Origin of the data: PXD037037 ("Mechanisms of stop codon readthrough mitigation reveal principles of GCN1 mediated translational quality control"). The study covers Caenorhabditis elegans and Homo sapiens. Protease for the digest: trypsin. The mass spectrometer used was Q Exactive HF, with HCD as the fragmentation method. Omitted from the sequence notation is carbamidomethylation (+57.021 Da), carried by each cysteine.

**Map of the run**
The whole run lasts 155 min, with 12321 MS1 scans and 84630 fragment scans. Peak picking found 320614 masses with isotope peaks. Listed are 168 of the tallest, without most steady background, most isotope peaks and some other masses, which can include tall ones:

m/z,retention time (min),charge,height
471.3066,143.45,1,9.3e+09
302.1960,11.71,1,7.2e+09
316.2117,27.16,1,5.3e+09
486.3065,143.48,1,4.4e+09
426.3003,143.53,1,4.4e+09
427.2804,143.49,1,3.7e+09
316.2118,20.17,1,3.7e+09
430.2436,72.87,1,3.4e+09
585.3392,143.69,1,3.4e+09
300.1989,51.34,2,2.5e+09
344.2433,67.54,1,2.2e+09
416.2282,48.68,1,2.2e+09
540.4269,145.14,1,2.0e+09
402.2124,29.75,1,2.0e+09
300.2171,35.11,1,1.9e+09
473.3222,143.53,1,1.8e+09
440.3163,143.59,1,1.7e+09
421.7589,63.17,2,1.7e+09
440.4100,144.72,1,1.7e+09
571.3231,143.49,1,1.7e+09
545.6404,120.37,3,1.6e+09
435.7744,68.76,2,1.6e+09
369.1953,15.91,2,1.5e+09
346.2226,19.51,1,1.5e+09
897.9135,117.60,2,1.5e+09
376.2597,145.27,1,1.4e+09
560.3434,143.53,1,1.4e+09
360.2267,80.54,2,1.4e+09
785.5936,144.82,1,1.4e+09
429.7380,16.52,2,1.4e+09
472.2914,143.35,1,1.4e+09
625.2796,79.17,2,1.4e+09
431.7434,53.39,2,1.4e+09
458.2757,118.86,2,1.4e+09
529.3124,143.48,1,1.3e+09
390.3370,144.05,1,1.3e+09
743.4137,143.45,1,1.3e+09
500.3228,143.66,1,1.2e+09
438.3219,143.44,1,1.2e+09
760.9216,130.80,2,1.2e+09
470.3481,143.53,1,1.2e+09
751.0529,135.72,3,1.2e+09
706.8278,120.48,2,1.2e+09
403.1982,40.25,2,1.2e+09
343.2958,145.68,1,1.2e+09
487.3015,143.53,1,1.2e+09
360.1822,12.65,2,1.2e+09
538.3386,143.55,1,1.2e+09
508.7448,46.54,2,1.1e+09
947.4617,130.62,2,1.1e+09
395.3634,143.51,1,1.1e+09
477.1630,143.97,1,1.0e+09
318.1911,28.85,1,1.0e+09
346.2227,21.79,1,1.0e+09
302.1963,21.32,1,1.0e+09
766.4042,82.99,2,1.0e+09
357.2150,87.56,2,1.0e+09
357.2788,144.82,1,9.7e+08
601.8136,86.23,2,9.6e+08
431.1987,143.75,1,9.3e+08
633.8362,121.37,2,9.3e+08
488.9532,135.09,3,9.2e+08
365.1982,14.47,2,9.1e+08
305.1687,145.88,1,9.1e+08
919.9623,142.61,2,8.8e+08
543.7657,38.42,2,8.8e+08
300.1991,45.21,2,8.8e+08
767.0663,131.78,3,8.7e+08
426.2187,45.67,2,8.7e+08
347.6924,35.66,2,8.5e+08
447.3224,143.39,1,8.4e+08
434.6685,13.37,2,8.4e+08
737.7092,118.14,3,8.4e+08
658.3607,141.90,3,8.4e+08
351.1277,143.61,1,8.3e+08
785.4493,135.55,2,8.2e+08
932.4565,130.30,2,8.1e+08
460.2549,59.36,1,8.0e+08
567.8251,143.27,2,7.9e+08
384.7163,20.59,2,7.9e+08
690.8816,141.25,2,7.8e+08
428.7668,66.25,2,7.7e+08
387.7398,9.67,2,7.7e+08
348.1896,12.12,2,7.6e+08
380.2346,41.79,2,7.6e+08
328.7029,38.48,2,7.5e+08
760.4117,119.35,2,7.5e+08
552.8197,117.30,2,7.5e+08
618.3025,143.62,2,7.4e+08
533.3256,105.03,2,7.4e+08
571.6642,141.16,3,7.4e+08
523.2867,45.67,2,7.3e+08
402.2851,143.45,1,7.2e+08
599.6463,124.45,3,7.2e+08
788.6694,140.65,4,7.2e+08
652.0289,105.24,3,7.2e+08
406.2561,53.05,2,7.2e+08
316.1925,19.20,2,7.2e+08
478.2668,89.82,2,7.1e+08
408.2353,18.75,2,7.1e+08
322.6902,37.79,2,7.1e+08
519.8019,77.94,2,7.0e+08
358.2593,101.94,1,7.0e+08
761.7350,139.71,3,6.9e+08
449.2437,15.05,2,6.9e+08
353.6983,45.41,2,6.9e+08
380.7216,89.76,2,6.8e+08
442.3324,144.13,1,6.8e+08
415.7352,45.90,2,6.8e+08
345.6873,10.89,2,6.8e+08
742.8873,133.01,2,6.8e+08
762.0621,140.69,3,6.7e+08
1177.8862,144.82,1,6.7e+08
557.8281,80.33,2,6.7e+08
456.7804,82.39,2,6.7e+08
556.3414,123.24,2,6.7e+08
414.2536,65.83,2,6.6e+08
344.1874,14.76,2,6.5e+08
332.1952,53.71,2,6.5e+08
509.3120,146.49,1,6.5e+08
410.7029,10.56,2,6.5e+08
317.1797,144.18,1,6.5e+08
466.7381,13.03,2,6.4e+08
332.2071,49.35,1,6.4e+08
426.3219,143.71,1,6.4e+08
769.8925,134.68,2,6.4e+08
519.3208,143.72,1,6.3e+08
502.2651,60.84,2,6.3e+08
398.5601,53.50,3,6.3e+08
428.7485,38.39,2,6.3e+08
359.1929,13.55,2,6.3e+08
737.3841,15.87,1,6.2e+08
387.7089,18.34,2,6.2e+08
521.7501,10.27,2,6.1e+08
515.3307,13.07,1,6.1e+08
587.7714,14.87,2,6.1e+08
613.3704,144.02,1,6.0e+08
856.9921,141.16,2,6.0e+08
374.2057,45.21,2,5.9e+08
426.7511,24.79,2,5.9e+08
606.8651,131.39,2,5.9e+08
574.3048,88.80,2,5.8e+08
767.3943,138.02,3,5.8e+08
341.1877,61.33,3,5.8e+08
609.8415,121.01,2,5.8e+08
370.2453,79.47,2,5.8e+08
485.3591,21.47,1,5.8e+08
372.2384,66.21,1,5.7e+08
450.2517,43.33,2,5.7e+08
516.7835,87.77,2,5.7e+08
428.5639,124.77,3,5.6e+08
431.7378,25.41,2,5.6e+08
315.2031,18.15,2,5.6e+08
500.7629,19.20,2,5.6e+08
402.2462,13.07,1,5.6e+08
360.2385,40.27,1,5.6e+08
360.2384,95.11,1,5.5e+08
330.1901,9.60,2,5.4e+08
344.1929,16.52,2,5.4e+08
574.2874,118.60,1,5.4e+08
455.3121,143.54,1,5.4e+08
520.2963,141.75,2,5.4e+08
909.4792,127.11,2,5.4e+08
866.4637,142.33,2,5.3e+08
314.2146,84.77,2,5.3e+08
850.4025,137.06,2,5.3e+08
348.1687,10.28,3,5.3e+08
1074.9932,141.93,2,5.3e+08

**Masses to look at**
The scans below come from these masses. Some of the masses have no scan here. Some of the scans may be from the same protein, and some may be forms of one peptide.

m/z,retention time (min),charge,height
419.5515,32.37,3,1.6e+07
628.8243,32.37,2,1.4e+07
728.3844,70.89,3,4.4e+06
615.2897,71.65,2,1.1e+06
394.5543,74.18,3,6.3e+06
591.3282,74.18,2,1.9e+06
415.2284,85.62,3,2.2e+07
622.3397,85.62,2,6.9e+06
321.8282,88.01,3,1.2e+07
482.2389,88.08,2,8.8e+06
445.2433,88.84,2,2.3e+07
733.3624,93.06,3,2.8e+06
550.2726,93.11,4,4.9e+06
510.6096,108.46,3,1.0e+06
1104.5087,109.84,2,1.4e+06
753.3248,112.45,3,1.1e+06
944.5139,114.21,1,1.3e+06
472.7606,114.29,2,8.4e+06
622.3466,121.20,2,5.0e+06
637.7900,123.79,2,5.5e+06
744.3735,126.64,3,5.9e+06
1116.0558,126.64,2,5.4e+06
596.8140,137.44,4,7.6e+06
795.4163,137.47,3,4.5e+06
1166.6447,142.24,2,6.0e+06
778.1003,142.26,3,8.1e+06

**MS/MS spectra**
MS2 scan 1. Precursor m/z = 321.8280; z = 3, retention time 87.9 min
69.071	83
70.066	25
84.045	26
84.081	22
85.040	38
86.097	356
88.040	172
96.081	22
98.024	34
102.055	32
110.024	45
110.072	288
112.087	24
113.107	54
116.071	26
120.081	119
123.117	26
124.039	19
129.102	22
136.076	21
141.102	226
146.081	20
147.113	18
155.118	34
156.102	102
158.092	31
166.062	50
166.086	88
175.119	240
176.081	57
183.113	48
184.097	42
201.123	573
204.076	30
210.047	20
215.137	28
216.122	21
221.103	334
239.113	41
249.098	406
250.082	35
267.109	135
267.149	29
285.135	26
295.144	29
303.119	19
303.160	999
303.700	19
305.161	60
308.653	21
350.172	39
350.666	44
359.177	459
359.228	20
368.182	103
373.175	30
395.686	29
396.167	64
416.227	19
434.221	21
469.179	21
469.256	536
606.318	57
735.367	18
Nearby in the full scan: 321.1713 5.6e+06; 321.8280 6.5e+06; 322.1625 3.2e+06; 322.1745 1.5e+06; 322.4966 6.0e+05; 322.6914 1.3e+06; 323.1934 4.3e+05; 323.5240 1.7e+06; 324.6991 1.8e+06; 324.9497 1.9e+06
Possible peptides:
- DIEHFFR (95%)
From: Probable splicing factor, arginine/serine-rich 1 (rsp-1, Q23121)
Fragment ions: immonium E-H2O 84.045; immonium L/I 86.097; a1 88.040; immonium E 102.055; immonium H 110.072; immonium R-NH3 112.087; immonium F 120.081; y1-NH3 158.092; y1 175.119; a2 201.123; internal-EH-CO 239.113; internal-EH-H2O 249.098; internal-EH 267.109; internal-HF 285.135; y4-NH3^2 295.144; y2-NH3 305.161; y5-H2O^2 359.177; y5^2 368.182; y3 469.256; y4 606.318

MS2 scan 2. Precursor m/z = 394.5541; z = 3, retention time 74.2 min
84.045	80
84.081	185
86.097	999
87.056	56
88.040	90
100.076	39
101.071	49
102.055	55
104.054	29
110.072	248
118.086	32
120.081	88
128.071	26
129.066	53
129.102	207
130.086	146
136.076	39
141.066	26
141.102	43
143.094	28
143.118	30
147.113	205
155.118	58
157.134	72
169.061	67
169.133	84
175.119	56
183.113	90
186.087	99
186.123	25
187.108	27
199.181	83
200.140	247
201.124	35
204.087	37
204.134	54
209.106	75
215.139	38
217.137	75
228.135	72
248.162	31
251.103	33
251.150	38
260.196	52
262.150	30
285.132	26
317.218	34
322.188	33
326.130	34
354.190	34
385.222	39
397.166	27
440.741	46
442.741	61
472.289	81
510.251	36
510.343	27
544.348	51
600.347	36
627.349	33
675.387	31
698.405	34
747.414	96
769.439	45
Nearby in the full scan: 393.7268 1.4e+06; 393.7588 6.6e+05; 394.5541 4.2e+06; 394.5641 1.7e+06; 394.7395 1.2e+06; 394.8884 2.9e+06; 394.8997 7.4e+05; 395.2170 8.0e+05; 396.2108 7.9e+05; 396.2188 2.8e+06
Possible peptides:
- NLGQAGMHLLK (99%)
From: SH3 domain-containing protein (CELE_F49E2.2, A6ZJ46)
Fragment ions: immonium Q-NH3 84.045; immonium K-NH3 84.081; immonium L/I 86.097; a1 87.056; immonium Q 101.071; immonium M 104.054; immonium H 110.072; internal-AG 129.066; y1-H2O 129.102; y1-NH3 130.086; y1 147.113; internal-GQ 186.087; a2 200.140; b2 228.135; internal-HL 251.150; y2 260.196; internal-GMH 326.130; y7^2 385.222; internal-AGMH 397.166; y8-NH3^2 440.741; y4 510.343; y6 698.405; y7 769.439

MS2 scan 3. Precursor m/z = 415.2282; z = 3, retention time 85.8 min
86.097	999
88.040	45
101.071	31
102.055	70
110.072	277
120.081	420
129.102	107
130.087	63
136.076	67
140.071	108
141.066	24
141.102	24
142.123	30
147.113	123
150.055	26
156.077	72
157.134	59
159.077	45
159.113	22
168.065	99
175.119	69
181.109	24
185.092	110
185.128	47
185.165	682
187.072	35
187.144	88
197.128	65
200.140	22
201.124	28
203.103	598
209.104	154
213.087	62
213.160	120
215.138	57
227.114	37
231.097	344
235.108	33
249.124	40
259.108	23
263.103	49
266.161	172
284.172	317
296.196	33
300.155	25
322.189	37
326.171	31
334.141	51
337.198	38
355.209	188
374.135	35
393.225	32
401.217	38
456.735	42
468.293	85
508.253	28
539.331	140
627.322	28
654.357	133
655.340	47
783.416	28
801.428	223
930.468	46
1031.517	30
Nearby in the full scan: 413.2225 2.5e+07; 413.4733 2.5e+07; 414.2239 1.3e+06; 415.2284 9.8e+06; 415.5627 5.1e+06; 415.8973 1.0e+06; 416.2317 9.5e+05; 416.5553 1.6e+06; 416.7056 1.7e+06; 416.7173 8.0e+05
Possible peptides:
- VITEFDALAHK (99%)
From: SH3 domain-containing protein (CELE_F49E2.2, A6ZJ46)
Fragment ions: immonium L/I 86.097; immonium D 88.040; immonium E 102.055; immonium H 110.072; immonium F 120.081; y1-H2O 129.102; y1-NH3 130.087; y1 147.113; internal-AL-CO 157.134; internal-DA-CO 159.077; internal-AH-CO 181.109; internal-AL 185.128; a2 185.165; internal-DA 187.072; internal-IT-CO 187.144; internal-IT-H2O 197.128; internal-TE-CO 203.103; internal-AH 209.104; internal-TE-H2O 213.087; b2 213.160; internal-IT 215.138; internal-TE 231.097; internal-FD-CO 235.108; internal-FD 263.103; y2-H2O 266.161; y2 284.172; b3-H2O 296.196; internal-DAL 300.155; internal-LAH 322.189; internal-FDA 334.141; y3-H2O 337.198; y3 355.209; internal-ALAH 393.225; y7^2 401.217; y8-H2O^2 456.735; y4 468.293; y5 539.331; y6 654.357; y7-H2O 783.416; y7 801.428; y8 930.468; y9 1031.517

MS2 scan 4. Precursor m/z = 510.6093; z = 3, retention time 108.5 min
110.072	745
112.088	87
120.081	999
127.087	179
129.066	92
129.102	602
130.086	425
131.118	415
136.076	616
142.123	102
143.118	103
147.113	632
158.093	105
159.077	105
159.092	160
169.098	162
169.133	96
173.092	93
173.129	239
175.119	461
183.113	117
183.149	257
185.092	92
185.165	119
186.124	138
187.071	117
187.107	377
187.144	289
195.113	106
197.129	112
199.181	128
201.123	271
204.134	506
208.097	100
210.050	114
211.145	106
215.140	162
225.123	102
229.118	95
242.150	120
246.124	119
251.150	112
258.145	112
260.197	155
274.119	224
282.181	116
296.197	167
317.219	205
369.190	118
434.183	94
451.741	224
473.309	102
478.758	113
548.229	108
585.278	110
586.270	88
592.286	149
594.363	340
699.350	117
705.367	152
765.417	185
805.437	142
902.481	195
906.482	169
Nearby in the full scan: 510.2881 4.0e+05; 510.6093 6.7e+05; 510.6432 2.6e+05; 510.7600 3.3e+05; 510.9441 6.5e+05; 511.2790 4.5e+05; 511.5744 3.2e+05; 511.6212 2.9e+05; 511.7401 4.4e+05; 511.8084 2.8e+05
Possible peptides:
- LQSWIHGYVEIGK (99%)
From: SH3 domain-containing protein (CELE_F49E2.2, A6ZJ46)
Fragment ions: immonium H 110.072; y1-H2O 129.102; y1-NH3 130.086; immonium Y 136.076; y1 147.113; immonium W 159.092; y2-H2O 186.124; y2-NH3 187.107; y2 204.134; b2-NH3 225.123; b2 242.150; y3 317.219; y8^2 451.741; y8 902.481

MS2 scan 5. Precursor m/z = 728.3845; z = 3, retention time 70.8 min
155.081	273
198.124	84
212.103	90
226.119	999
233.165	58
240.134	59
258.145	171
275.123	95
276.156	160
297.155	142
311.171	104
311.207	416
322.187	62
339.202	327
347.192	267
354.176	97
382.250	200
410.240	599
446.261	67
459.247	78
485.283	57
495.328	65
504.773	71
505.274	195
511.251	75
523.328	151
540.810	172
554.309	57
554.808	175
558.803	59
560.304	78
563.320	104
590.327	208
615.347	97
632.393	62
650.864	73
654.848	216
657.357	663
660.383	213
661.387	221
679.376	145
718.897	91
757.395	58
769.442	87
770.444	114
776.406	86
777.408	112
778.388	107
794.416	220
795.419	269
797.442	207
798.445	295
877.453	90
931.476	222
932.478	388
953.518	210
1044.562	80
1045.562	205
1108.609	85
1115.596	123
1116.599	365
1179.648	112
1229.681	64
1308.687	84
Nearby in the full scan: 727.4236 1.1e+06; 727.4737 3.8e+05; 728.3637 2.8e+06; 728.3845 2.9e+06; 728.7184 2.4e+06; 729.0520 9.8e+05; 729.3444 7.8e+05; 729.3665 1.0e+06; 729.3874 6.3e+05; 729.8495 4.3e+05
Possible peptides:
- HNVVAEQVPQQPVNSAPGGVR (90%)
From: SH3 domain-containing protein (CELE_F49E2.2, A6ZJ46)
Fragment ions: y5 485.283; y8 757.395; b7 778.388; b8 877.453; y10 953.518

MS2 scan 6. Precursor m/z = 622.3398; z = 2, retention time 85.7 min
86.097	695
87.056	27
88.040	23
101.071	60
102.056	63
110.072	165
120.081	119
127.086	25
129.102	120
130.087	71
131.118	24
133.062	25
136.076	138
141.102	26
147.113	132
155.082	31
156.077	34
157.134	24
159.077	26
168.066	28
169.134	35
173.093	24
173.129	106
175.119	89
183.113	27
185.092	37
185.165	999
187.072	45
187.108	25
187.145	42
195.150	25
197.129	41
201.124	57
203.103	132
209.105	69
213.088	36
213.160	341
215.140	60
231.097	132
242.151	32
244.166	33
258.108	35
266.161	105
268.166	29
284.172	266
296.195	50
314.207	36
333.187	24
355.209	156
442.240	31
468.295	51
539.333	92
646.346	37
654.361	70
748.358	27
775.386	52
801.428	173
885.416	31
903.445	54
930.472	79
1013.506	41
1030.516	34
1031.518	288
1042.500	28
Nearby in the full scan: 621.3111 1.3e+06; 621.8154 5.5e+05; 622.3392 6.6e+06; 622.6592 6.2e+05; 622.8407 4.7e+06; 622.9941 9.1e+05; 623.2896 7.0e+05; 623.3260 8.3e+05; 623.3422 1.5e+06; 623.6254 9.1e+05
Same neutral mass as scan 3, in a different charge state and at about the same time. Shared peaks include scan 3's y2, y3, y4, y5, y6, y7, y8 and y9.
Possible peptides:
- VITEFDALAHK (99%)
From: SH3 domain-containing protein (CELE_F49E2.2, A6ZJ46)
Fragment ions: immonium L/I 86.097; immonium D 88.040; immonium E 102.056; immonium H 110.072; immonium F 120.081; y1-H2O 129.102; y1-NH3 130.087; y1 147.113; internal-DA-CO 159.077; a2 185.165; internal-DA 187.072; internal-IT-CO 187.145; b2-H2O 195.150; internal-IT-H2O 197.129; internal-TE-CO 203.103; internal-AH 209.105; internal-TE-H2O 213.088; b2 213.160; internal-IT 215.140; internal-TE 231.097; y2-H2O 266.161; y2 284.172; b3-H2O 296.195; b3 314.207; y3 355.209; y4 468.295; y5 539.333; y6 654.361; y7 801.428; y8 930.472; y9-H2O 1013.506; y9 1031.518

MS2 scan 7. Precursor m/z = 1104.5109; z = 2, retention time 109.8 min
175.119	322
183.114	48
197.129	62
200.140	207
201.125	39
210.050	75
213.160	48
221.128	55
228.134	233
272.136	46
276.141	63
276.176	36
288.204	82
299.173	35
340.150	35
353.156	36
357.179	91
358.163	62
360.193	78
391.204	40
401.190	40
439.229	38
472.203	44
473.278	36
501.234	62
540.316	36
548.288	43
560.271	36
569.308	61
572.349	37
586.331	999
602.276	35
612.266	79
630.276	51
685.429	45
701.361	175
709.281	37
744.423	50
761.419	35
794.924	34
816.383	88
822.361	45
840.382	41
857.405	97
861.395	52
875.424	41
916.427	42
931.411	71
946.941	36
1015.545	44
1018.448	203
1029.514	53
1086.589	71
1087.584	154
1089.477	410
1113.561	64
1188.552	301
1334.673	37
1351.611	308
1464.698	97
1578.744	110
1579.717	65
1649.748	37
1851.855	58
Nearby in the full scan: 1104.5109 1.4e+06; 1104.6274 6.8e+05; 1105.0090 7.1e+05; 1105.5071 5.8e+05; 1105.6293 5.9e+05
Possible peptides:
- NLEDSANLYVASDDDPSNLR (99%)
From: CUB_2 domain-containing protein (C34H4.2, O45143)
Fragment ions: y1 175.119; a2 200.140; b2 228.134; y2 288.204; internal-ANL 299.173; b3-NH3 340.150; b3 357.179; internal-LED 358.163; b4 472.203; y5-NH3 569.308; y5 586.331; a6 602.276; b6-H2O 612.266; b6 630.276; y6 701.361; y7 816.383; b8-NH3 840.382; b8 857.405; y8 931.411; y9 1018.448; y10 1089.477; y11 1188.552; y12 1351.611; y13 1464.698; y14 1578.744; y17 1851.855

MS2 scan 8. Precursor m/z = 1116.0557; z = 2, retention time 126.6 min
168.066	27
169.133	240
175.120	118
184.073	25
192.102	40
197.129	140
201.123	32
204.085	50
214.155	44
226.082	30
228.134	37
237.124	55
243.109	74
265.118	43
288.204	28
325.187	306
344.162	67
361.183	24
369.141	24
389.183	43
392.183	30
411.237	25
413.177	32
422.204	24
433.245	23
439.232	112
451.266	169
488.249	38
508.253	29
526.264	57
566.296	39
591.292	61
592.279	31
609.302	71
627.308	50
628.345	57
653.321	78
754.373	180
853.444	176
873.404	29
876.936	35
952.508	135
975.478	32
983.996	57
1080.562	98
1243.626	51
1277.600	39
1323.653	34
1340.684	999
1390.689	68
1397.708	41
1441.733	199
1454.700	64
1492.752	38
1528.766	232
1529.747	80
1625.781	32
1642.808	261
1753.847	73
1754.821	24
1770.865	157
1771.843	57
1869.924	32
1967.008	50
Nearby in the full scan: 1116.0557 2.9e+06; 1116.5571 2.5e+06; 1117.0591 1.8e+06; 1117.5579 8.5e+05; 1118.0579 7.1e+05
Possible peptides:
- YTPVQNSTPYQVVTSDYIR (99%)
From: SH3 domain-containing protein (CELE_F49E2.2, A6ZJ46)
Fragment ions: internal-PV-CO 169.133; y1 175.120; internal-PV 197.129; internal-VT 201.123; internal-VQ 228.134; a2 237.124; internal-QN 243.109; b2 265.118; y2 288.204; internal-PVQ 325.187; b3-H2O 344.162; internal-PYQ 389.183; internal-DYI 392.183; internal-PVQN 439.232; y3 451.266; internal-PYQV 488.249; internal-PVQNS 526.264; y4 566.296; internal-PVQNST 627.308; y5 653.321; y6 754.373; y7 853.444; b8-H2O 873.404; y15-H2O^2 876.936; y8 952.508; y17-NH3^2 975.478; y17^2 983.996; y9 1080.562; y10 1243.626; y11-NH3 1323.653; y11 1340.684; y12 1441.733; y13 1528.766; y14-NH3 1625.781; y14 1642.808; y15-NH3 1753.847; y15 1770.865; y16 1869.924; y17 1967.008

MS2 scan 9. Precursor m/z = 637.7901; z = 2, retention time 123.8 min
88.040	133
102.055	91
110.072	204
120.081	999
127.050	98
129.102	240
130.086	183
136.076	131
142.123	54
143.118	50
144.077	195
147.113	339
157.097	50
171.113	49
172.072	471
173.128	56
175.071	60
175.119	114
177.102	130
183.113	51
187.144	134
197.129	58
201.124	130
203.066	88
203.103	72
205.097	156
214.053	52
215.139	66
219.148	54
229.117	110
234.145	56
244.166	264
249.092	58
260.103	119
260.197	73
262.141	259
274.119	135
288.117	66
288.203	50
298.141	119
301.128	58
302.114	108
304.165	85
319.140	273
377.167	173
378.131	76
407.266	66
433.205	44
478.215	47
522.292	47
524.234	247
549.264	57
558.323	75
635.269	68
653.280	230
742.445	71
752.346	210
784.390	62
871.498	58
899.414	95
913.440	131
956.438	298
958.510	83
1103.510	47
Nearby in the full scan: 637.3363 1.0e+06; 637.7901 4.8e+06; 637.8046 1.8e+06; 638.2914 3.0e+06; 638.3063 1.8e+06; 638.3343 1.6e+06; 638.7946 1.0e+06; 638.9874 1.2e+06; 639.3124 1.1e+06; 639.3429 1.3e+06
Possible peptides:
- NGFGFVEFDDK (99%)
From: Probable splicing factor, arginine/serine-rich 1 (rsp-1, Q23121)
Fragment ions: immonium D 88.040; immonium E 102.055; immonium F 120.081; y1-H2O 129.102; y1-NH3 130.086; a2 144.077; y1 147.113; b2 172.072; internal-GF-CO 177.102; internal-VE-CO 201.124; internal-GF 205.097; internal-VE 229.117; y2 262.141; b3-H2O 301.128; b3-NH3 302.114; internal-GFV 304.165; b3 319.140; y3 377.167; internal-FDD 378.131; internal-GFVE 433.205; y4 524.234; y5-H2O 635.269; y5 653.280; y6 752.346; y7 899.414; y8 956.438; y9 1103.510

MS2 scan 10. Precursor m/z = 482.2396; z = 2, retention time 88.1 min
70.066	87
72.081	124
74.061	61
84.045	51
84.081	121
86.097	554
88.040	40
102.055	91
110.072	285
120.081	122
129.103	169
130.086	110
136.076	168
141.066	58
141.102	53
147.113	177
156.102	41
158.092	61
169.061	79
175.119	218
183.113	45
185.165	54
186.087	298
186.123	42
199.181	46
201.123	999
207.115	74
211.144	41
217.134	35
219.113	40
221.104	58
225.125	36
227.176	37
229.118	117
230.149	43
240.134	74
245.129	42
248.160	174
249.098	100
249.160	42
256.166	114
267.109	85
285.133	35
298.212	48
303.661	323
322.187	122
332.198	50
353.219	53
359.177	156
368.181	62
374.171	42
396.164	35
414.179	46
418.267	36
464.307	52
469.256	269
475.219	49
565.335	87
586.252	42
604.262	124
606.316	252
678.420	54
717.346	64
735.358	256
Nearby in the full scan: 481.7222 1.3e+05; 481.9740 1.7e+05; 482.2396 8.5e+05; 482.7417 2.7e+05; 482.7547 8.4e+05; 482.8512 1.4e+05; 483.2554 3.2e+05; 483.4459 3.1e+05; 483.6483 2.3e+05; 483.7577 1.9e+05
The same neutral mass as scan 1, at another charge and at about the same time. Recurring here: scan 1's y1, y3, y4 and y5^2.
Possible peptides:
- DIEHFFR (95%)
From: Probable splicing factor, arginine/serine-rich 1 (rsp-1, Q23121)
Fragment ions: immonium E-H2O 84.045; immonium L/I 86.097; a1 88.040; immonium E 102.055; immonium H 110.072; immonium F 120.081; y1-NH3 158.092; y1 175.119; a2 201.123; b2 229.118; internal-EH-H2O 249.098; internal-EH 267.109; internal-HF 285.133; y4^2 303.661; y2 322.187; y5-H2O^2 359.177; y5^2 368.181; internal-EHF-H2O 396.164; internal-EHF 414.179; y3 469.256; y4 606.316; y5-H2O 717.346; y5 735.358

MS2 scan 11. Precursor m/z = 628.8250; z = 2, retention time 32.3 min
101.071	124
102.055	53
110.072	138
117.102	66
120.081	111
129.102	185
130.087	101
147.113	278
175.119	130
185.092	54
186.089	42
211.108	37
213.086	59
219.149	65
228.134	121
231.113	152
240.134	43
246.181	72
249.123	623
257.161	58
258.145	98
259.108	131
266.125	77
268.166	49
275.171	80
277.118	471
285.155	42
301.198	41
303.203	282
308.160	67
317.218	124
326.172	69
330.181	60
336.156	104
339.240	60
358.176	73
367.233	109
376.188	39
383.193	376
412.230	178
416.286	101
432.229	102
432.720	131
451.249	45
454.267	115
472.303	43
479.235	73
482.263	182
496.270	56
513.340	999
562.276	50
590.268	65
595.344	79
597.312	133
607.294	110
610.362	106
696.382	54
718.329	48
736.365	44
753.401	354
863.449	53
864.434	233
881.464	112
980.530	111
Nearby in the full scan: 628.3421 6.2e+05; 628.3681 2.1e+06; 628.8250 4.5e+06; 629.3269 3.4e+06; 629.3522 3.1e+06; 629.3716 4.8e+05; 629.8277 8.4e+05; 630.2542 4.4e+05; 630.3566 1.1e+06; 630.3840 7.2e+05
Possible peptides:
- EFVQGVNAHQK (99%)
From: SH3 domain-containing protein (CELE_F49E2.2, A6ZJ46)
Fragment ions: immonium Q 101.071; a1 102.055; immonium H 110.072; immonium F 120.081; y1-H2O 129.102; y1-NH3 130.087; y1 147.113; internal-QG 186.089; internal-VQ 228.134; a2 249.123; y2-H2O 257.161; y2-NH3 258.145; b2-H2O 259.108; internal-HQ 266.125; y2 275.171; b2 277.118; internal-VQG 285.155; b3-H2O 358.176; b3 376.188; y3 412.230; y8-NH3^2 432.720; y5 597.312; y6 696.382; y7 753.401; y8-NH3 864.434; y8 881.464; y9 980.530

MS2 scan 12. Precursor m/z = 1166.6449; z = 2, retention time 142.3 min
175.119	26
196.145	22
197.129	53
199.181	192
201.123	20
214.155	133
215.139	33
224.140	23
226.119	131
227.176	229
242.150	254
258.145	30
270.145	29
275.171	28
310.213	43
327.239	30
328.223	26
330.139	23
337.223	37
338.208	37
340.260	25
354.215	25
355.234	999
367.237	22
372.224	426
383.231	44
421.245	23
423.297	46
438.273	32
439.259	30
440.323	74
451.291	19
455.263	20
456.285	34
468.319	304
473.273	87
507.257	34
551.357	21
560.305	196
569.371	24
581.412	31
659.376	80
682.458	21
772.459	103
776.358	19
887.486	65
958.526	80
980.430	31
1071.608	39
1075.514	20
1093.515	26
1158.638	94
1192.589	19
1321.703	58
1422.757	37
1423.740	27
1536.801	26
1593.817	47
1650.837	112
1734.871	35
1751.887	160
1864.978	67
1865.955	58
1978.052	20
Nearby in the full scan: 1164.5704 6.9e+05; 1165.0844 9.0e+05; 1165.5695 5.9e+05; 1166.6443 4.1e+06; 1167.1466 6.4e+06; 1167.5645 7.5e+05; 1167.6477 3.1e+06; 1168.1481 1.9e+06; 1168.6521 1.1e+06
Possible peptides:
- LIQIITGGNTYSLADLVSTPQK (99%)
From: CUB_2 domain-containing protein (C34H4.2, O45143)
Fragment ions: internal-IT-H2O 197.129; a2 199.181; internal-SL 201.123; internal-IQ-CO 214.155; internal-IT 215.139; internal-PQ 226.119; b2 227.176; internal-IQ 242.150; y2-NH3 258.145; y2 275.171; internal-IIT-H2O 310.213; a3 327.239; internal-IIT 328.223; internal-TGGN 330.139; b3-H2O 337.223; b3-NH3 338.208; y3-H2O 354.215; b3 355.234; y3 372.224; a4 440.323; b4-NH3 451.291; y4-H2O 455.263; internal-QIIT 456.285; b4 468.319; y4 473.273; y5 560.305; y6 659.376; b6 682.458; y7 772.459; y8 887.486; y9 958.526; y10 1071.608; y11 1158.638; y12 1321.703; y13 1422.757; y14 1536.801; y15 1593.817; y16 1650.837; y17-NH3 1734.871; y17 1751.887; y18 1864.978; y19 1978.052

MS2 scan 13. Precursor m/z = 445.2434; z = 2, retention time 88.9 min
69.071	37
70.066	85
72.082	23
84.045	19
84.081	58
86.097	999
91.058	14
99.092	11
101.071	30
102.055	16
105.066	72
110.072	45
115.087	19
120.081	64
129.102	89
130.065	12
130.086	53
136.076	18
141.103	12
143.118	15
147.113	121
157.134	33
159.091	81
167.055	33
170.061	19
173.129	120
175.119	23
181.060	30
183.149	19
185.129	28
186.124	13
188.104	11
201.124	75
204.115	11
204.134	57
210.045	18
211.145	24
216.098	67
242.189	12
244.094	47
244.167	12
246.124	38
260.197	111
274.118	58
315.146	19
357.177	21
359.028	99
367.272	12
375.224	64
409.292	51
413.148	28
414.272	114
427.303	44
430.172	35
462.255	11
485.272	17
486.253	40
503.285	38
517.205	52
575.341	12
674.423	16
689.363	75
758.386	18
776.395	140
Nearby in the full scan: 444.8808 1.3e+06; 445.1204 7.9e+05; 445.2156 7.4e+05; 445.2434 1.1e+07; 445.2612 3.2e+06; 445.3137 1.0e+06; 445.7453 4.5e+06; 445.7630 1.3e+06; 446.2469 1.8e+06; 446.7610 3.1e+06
Possible peptides:
- ISWQDLK (99%)
From: Probable splicing factor, arginine/serine-rich 1 (rsp-1, Q23121)
Fragment ions: immonium Q-NH3 84.045; immonium K-NH3 84.081; immonium L/I 86.097; immonium Q 101.071; y1-H2O 129.102; y1-NH3 130.086; y1 147.113; immonium W 159.091; a2 173.129; b2 201.124; internal-QD-CO 216.098; y2-H2O 242.189; internal-QD 244.094; internal-SW-CO 246.124; y2 260.197; internal-SW 274.118; internal-WQ 315.146; internal-QDL 357.177; y3 375.224; internal-WQD 430.172; y4-H2O 485.272; y4-NH3 486.253; y4 503.285; internal-SWQD 517.205; y5 689.363; y6-H2O 758.386; y6 776.395

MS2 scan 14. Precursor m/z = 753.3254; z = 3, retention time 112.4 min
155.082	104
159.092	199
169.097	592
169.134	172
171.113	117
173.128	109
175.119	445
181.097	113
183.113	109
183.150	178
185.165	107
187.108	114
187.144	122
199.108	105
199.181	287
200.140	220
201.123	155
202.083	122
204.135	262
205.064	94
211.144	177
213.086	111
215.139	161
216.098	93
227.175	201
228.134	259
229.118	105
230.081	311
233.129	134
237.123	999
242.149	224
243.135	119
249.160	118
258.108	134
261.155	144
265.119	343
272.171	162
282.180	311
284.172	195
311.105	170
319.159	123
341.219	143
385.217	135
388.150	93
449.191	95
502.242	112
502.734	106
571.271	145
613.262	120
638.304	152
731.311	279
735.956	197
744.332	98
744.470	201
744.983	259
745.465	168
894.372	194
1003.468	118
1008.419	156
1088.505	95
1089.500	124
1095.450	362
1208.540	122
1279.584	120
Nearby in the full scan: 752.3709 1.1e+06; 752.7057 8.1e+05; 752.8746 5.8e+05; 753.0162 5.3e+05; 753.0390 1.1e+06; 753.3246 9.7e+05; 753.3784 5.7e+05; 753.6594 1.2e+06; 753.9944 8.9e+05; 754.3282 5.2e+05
Possible peptides:
- TYYM(+15.99)FQEALSNYCDATHK (99%)
From: SH3 domain-containing protein (CELE_F49E2.2, A6ZJ46)
Fragment ions: a2 237.123; b2 265.119; y2 284.172; y3 385.217; y6 731.311; y7 894.372; y8 1008.419; y9 1095.450; y10 1208.540; y11 1279.584

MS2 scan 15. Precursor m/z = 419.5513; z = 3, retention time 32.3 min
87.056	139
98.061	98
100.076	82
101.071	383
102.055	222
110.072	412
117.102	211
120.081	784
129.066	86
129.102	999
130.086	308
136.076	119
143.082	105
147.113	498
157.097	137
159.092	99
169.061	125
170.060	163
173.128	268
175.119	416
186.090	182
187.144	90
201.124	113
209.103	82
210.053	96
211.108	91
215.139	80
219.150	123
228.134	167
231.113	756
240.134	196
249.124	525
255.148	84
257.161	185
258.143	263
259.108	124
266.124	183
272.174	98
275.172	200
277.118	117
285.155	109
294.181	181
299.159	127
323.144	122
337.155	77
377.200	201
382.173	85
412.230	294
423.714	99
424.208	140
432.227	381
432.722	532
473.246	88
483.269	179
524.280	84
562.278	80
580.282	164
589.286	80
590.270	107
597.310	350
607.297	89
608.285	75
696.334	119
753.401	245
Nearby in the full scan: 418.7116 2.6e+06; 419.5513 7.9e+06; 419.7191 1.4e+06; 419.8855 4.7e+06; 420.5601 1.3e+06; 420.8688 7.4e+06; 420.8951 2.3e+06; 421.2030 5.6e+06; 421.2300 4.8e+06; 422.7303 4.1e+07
Same neutral mass as scan 11, at another charge and at about the same time. Recurring here: scan 11's b2, y1, y2, y3, y5 and y7.
Possible peptides:
- EFVQGVNAHQK (99%)
From: SH3 domain-containing protein (CELE_F49E2.2, A6ZJ46)
Fragment ions: immonium N 87.056; immonium Q 101.071; a1 102.055; immonium H 110.072; immonium F 120.081; y1-H2O 129.102; y1-NH3 130.086; y1 147.113; internal-GV 157.097; internal-AH 209.103; internal-VQ 228.134; a2 249.124; y2-H2O 257.161; y2-NH3 258.143; b2-H2O 259.108; internal-HQ 266.124; y2 275.172; b2 277.118; internal-VQG 285.155; y5^2 299.159; internal-NAH 323.144; y7^2 377.200; y3 412.230; internal-FVQG 432.227; y8-NH3^2 432.722; y4 483.269; y5-NH3 580.282; y5 597.310; y7 753.401

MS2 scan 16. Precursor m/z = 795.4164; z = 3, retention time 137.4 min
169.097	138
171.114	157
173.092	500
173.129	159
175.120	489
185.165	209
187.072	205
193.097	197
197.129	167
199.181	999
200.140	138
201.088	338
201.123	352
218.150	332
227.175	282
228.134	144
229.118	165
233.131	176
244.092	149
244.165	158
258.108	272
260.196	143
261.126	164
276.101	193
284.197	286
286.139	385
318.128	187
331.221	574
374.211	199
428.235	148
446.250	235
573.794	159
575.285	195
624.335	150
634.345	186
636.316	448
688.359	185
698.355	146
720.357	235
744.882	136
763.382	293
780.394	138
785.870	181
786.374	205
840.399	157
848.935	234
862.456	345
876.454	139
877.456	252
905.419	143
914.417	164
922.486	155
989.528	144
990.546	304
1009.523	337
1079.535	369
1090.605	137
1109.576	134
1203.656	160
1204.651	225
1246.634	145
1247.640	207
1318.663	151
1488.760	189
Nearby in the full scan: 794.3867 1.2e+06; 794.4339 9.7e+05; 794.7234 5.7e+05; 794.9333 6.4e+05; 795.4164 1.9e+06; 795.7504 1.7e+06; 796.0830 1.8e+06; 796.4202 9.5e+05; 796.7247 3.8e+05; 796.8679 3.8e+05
Possible peptides:
- LLGADAFHAGLATHFVESSELAK (99%)
From: 3-hydroxyisobutyryl-CoA hydrolase, mitochondrial (hach-1, Q19278)
Fragment ions: a2 199.181; y2-H2O 200.140; y2-NH3 201.123; y2 218.150; b2 227.175; internal-GAD 244.092; internal-ADA 258.108; b3 284.197; y10^2 573.794; y6 634.345; b7 688.359; y14^2 744.882; y7 763.382; y15^2 780.394; y16^2 848.935; y8 862.456; y17^2 922.486; y9 1009.523; y21^2 1079.535; y11 1247.640; y12 1318.663; y14 1488.760

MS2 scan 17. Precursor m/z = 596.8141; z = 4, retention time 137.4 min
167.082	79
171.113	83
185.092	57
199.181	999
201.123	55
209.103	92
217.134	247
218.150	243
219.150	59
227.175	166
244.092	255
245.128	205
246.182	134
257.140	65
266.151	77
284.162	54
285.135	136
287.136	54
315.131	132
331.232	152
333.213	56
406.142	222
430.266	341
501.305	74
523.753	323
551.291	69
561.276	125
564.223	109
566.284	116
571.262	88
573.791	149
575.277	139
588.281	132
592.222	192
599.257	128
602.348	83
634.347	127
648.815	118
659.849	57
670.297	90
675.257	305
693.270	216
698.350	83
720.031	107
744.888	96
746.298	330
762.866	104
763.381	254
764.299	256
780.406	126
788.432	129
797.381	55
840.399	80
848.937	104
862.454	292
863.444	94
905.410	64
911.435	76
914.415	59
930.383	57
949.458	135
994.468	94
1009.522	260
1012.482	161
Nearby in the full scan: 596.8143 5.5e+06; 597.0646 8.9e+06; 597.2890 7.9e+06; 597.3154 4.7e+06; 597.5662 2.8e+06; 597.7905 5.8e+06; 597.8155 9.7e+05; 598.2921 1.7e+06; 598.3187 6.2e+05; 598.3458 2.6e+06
Same neutral mass as scan 16, in a different charge state and at about the same time. Recurring here: that scan's y6, y7, y8, y9, y10^2, y14^2, y15^2 and y16^2.
Possible peptides:
- LLGADAFHAGLATHFVESSELAK (99%)
From: 3-hydroxyisobutyryl-CoA hydrolase, mitochondrial (hach-1, Q19278)
Fragment ions: a2 199.181; y2-NH3 201.123; y2 218.150; b2 227.175; internal-GAD 244.092; internal-GADA 315.131; y3 331.232; y16^3 566.284; y10^2 573.791; y6 634.347; y21^3 720.031; y14^2 744.888; y7 763.381; y15^2 780.406; y16^2 848.937; y8 862.454; y9 1009.522

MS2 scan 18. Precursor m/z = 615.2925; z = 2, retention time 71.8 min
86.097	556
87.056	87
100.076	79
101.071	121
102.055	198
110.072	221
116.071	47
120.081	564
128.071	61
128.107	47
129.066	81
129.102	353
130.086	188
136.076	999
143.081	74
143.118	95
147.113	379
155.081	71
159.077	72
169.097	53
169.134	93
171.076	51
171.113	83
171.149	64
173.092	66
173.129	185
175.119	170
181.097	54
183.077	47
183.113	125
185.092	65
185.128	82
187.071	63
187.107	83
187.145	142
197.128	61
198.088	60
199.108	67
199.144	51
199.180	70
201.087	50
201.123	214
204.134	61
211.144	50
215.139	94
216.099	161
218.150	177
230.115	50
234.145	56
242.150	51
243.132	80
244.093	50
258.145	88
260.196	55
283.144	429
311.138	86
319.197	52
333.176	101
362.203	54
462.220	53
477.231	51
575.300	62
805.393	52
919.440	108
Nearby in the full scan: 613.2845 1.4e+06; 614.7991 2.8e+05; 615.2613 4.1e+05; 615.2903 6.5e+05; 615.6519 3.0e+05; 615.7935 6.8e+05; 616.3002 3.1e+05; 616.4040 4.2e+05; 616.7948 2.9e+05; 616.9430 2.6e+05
Possible peptides:
- YFNTELEDAK (99%)
From: ABC transmembrane type-1 domain-containing protein (srr-6, O16246)
Fragment ions: immonium L/I 86.097; immonium N 87.056; immonium E 102.055; immonium F 120.081; y1-H2O 129.102; y1-NH3 130.086; immonium Y 136.076; y1 147.113; internal-DA-CO 159.077; internal-DA 187.071; internal-NT-H2O 198.088; y2-NH3 201.123; internal-EL-CO 215.139; internal-NT 216.099; y2 218.150; internal-EL 243.132; a2 283.144; b2 311.138; y3 333.176; y4 462.220; y5 575.300; y7 805.393; y8 919.440

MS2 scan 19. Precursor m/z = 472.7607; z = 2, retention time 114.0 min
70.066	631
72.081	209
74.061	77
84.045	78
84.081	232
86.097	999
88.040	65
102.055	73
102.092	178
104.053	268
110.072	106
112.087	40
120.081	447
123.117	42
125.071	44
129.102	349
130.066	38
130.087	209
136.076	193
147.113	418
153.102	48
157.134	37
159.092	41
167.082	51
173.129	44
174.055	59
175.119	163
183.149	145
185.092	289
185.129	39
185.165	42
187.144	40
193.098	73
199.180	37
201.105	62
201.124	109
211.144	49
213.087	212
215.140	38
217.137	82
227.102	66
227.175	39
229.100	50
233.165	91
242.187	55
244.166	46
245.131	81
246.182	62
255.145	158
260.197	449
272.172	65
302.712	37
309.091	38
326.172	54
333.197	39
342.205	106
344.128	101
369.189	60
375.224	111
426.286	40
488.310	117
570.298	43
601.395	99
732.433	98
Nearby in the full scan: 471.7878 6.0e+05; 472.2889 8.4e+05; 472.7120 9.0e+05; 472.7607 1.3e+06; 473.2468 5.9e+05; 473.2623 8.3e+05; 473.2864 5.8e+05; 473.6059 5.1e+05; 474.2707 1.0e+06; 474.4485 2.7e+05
Possible peptides:
- DPMILDLK (99%)
From: CUB_2 domain-containing protein (C34H4.2, O45143)
Fragment ions: immonium P 70.066; immonium K-NH3 84.081; immonium L/I 86.097; a1 88.040; immonium M 104.053; y1-H2O 129.102; y1-NH3 130.087; y1 147.113; a2 185.092; internal-IL-CO 199.180; internal-PM-CO 201.105; b2 213.087; internal-MI-CO 217.137; internal-IL 227.175; internal-PM 229.100; y2-H2O 242.187; internal-MI 245.131; y2 260.197; internal-ILD 342.205; b3 344.128; y3 375.224; y4 488.310; b5 570.298; y5 601.395; y6 732.433

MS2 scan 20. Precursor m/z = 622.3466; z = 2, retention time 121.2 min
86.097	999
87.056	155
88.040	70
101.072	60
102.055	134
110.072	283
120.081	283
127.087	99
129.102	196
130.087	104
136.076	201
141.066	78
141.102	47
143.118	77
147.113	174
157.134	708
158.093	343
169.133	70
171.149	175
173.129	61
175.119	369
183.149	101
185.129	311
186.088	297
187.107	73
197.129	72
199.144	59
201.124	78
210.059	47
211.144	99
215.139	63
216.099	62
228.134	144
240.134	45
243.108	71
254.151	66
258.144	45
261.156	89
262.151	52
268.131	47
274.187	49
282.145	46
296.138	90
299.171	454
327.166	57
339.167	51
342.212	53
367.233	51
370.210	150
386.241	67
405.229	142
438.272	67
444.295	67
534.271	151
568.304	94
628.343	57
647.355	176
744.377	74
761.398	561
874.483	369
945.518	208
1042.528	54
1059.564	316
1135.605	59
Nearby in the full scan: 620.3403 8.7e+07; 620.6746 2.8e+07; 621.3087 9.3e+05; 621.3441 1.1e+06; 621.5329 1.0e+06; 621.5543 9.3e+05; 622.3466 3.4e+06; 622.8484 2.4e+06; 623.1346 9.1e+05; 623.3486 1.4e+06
Possible peptides:
- ALNALNLEMVR (99%)
From: 3-hydroxyisobutyryl-CoA hydrolase, mitochondrial (hach-1, Q19278)
Fragment ions: immonium L/I 86.097; immonium N 87.056; immonium E 102.055; a2 157.134; y1-NH3 158.093; y1 175.119; b2 185.129; internal-NA 186.088; internal-LN 228.134; y2 274.187; b3-NH3 282.145; b3 299.171; a4 342.212; b4 370.210; y3 405.229; y4 534.271; y5 647.355; y6-NH3 744.377; y6 761.398; y7 874.483; y8 945.518; y9-NH3 1042.528; y9 1059.564

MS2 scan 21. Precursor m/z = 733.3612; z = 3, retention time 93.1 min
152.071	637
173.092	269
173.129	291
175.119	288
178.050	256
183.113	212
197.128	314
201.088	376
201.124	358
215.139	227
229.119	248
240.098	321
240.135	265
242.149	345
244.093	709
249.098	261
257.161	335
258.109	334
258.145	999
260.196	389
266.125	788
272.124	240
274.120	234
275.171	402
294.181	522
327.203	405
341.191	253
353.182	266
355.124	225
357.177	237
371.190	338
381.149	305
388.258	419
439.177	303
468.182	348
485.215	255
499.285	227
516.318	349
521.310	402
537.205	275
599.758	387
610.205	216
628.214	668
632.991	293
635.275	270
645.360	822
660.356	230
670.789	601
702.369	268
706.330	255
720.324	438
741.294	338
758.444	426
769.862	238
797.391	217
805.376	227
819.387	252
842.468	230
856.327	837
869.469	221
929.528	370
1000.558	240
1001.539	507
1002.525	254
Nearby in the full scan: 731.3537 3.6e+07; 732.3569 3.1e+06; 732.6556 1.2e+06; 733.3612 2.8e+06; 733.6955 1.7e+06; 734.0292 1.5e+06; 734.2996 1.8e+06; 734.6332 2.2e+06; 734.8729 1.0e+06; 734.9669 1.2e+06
Possible peptides:
- DWHQDLHEHAAVVAAEEIK (99%)
From: SH3 domain-containing protein (CELE_F49E2.2, A6ZJ46)
Fragment ions: y2 260.196; a2 274.120; b3 439.177; b9^2 599.758; y17^3 632.991; b10^2 635.275; y6 660.356; b11^2 670.789; y13^2 702.369; b12^2 720.324; b13^2 769.862; b14^2 805.376; y9 929.528; y10 1000.558

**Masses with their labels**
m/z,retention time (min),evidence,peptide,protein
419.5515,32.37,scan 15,EFVQGVNAHQK,SH3 domain-containing protein (A6ZJ46)
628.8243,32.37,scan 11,EFVQGVNAHQK,SH3 domain-containing protein (A6ZJ46)
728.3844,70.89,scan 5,HNVVAEQVPQQPVNSAPGGVR,SH3 domain-containing protein (A6ZJ46)
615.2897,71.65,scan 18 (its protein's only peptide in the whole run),YFNTELEDAK,srr-6 (rests on one peptide)
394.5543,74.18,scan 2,NLGQAGMHLLK,SH3 domain-containing protein (A6ZJ46)
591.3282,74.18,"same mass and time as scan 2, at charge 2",NLGQAGMHLLK,SH3 domain-containing protein (A6ZJ46)
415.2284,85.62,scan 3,VITEFDALAHK,SH3 domain-containing protein (A6ZJ46)
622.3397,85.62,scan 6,VITEFDALAHK,SH3 domain-containing protein (A6ZJ46)
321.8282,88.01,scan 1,DIEHFFR,rsp-1
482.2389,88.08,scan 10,DIEHFFR,rsp-1
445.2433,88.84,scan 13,ISWQDLK,rsp-1
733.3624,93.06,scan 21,DWHQDLHEHAAVVAAEEIK,SH3 domain-containing protein (A6ZJ46)
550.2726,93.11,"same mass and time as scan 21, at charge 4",DWHQDLHEHAAVVAAEEIK,SH3 domain-containing protein (A6ZJ46)
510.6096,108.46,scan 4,LQSWIHGYVEIGK,SH3 domain-containing protein (A6ZJ46)
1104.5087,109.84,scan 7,NLEDSANLYVASDDDPSNLR,C34H4.2
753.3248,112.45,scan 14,TYYM(+15.99)FQEALSNYCDATHK,SH3 domain-containing protein (A6ZJ46)
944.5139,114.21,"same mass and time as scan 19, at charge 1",DPMILDLK,C34H4.2
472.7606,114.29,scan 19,DPMILDLK,C34H4.2
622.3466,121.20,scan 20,ALNALNLEMVR,hach-1
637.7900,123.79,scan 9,NGFGFVEFDDK,rsp-1
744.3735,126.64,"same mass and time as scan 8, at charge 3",YTPVQNSTPYQVVTSDYIR,SH3 domain-containing protein (A6ZJ46)
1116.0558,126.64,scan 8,YTPVQNSTPYQVVTSDYIR,SH3 domain-containing protein (A6ZJ46)
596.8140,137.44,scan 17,LLGADAFHAGLATHFVESSELAK,hach-1
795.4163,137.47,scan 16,LLGADAFHAGLATHFVESSELAK,hach-1
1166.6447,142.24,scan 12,LIQIITGGNTYSLADLVSTPQK,C34H4.2
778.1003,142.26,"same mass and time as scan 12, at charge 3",LIQIITGGNTYSLADLVSTPQK,C34H4.2

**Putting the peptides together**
- Scans 1, 9, 10 and 13: 3 peptides of Probable splicing factor, arginine/serine-rich 1 (rsp-1, Q23121). These scans cover residues 18-24, 36-46 and 140-146 of its 312 residues.
- Scans 2, 3, 4, 5, 6, 8, 11, 14, 15 and 21: 8 peptides of SH3 domain-containing protein (CELE_F49E2.2, A6ZJ46). These scans cover residues 92-120, 145-166, 230-242, 274-292, 397-417 and 444-462 of its 576 residues.
- Scans 7, 12 and 19: 3 peptides of CUB_2 domain-containing protein (C34H4.2, O45143). These scans cover residues 20-27 and 39-80 of its 449 residues.
- Scans 16, 17 and 20: 2 peptides of 3-hydroxyisobutyryl-CoA hydrolase, mitochondrial (hach-1, Q19278). These scans cover residues 54-64 and 205-227 of its 386 residues.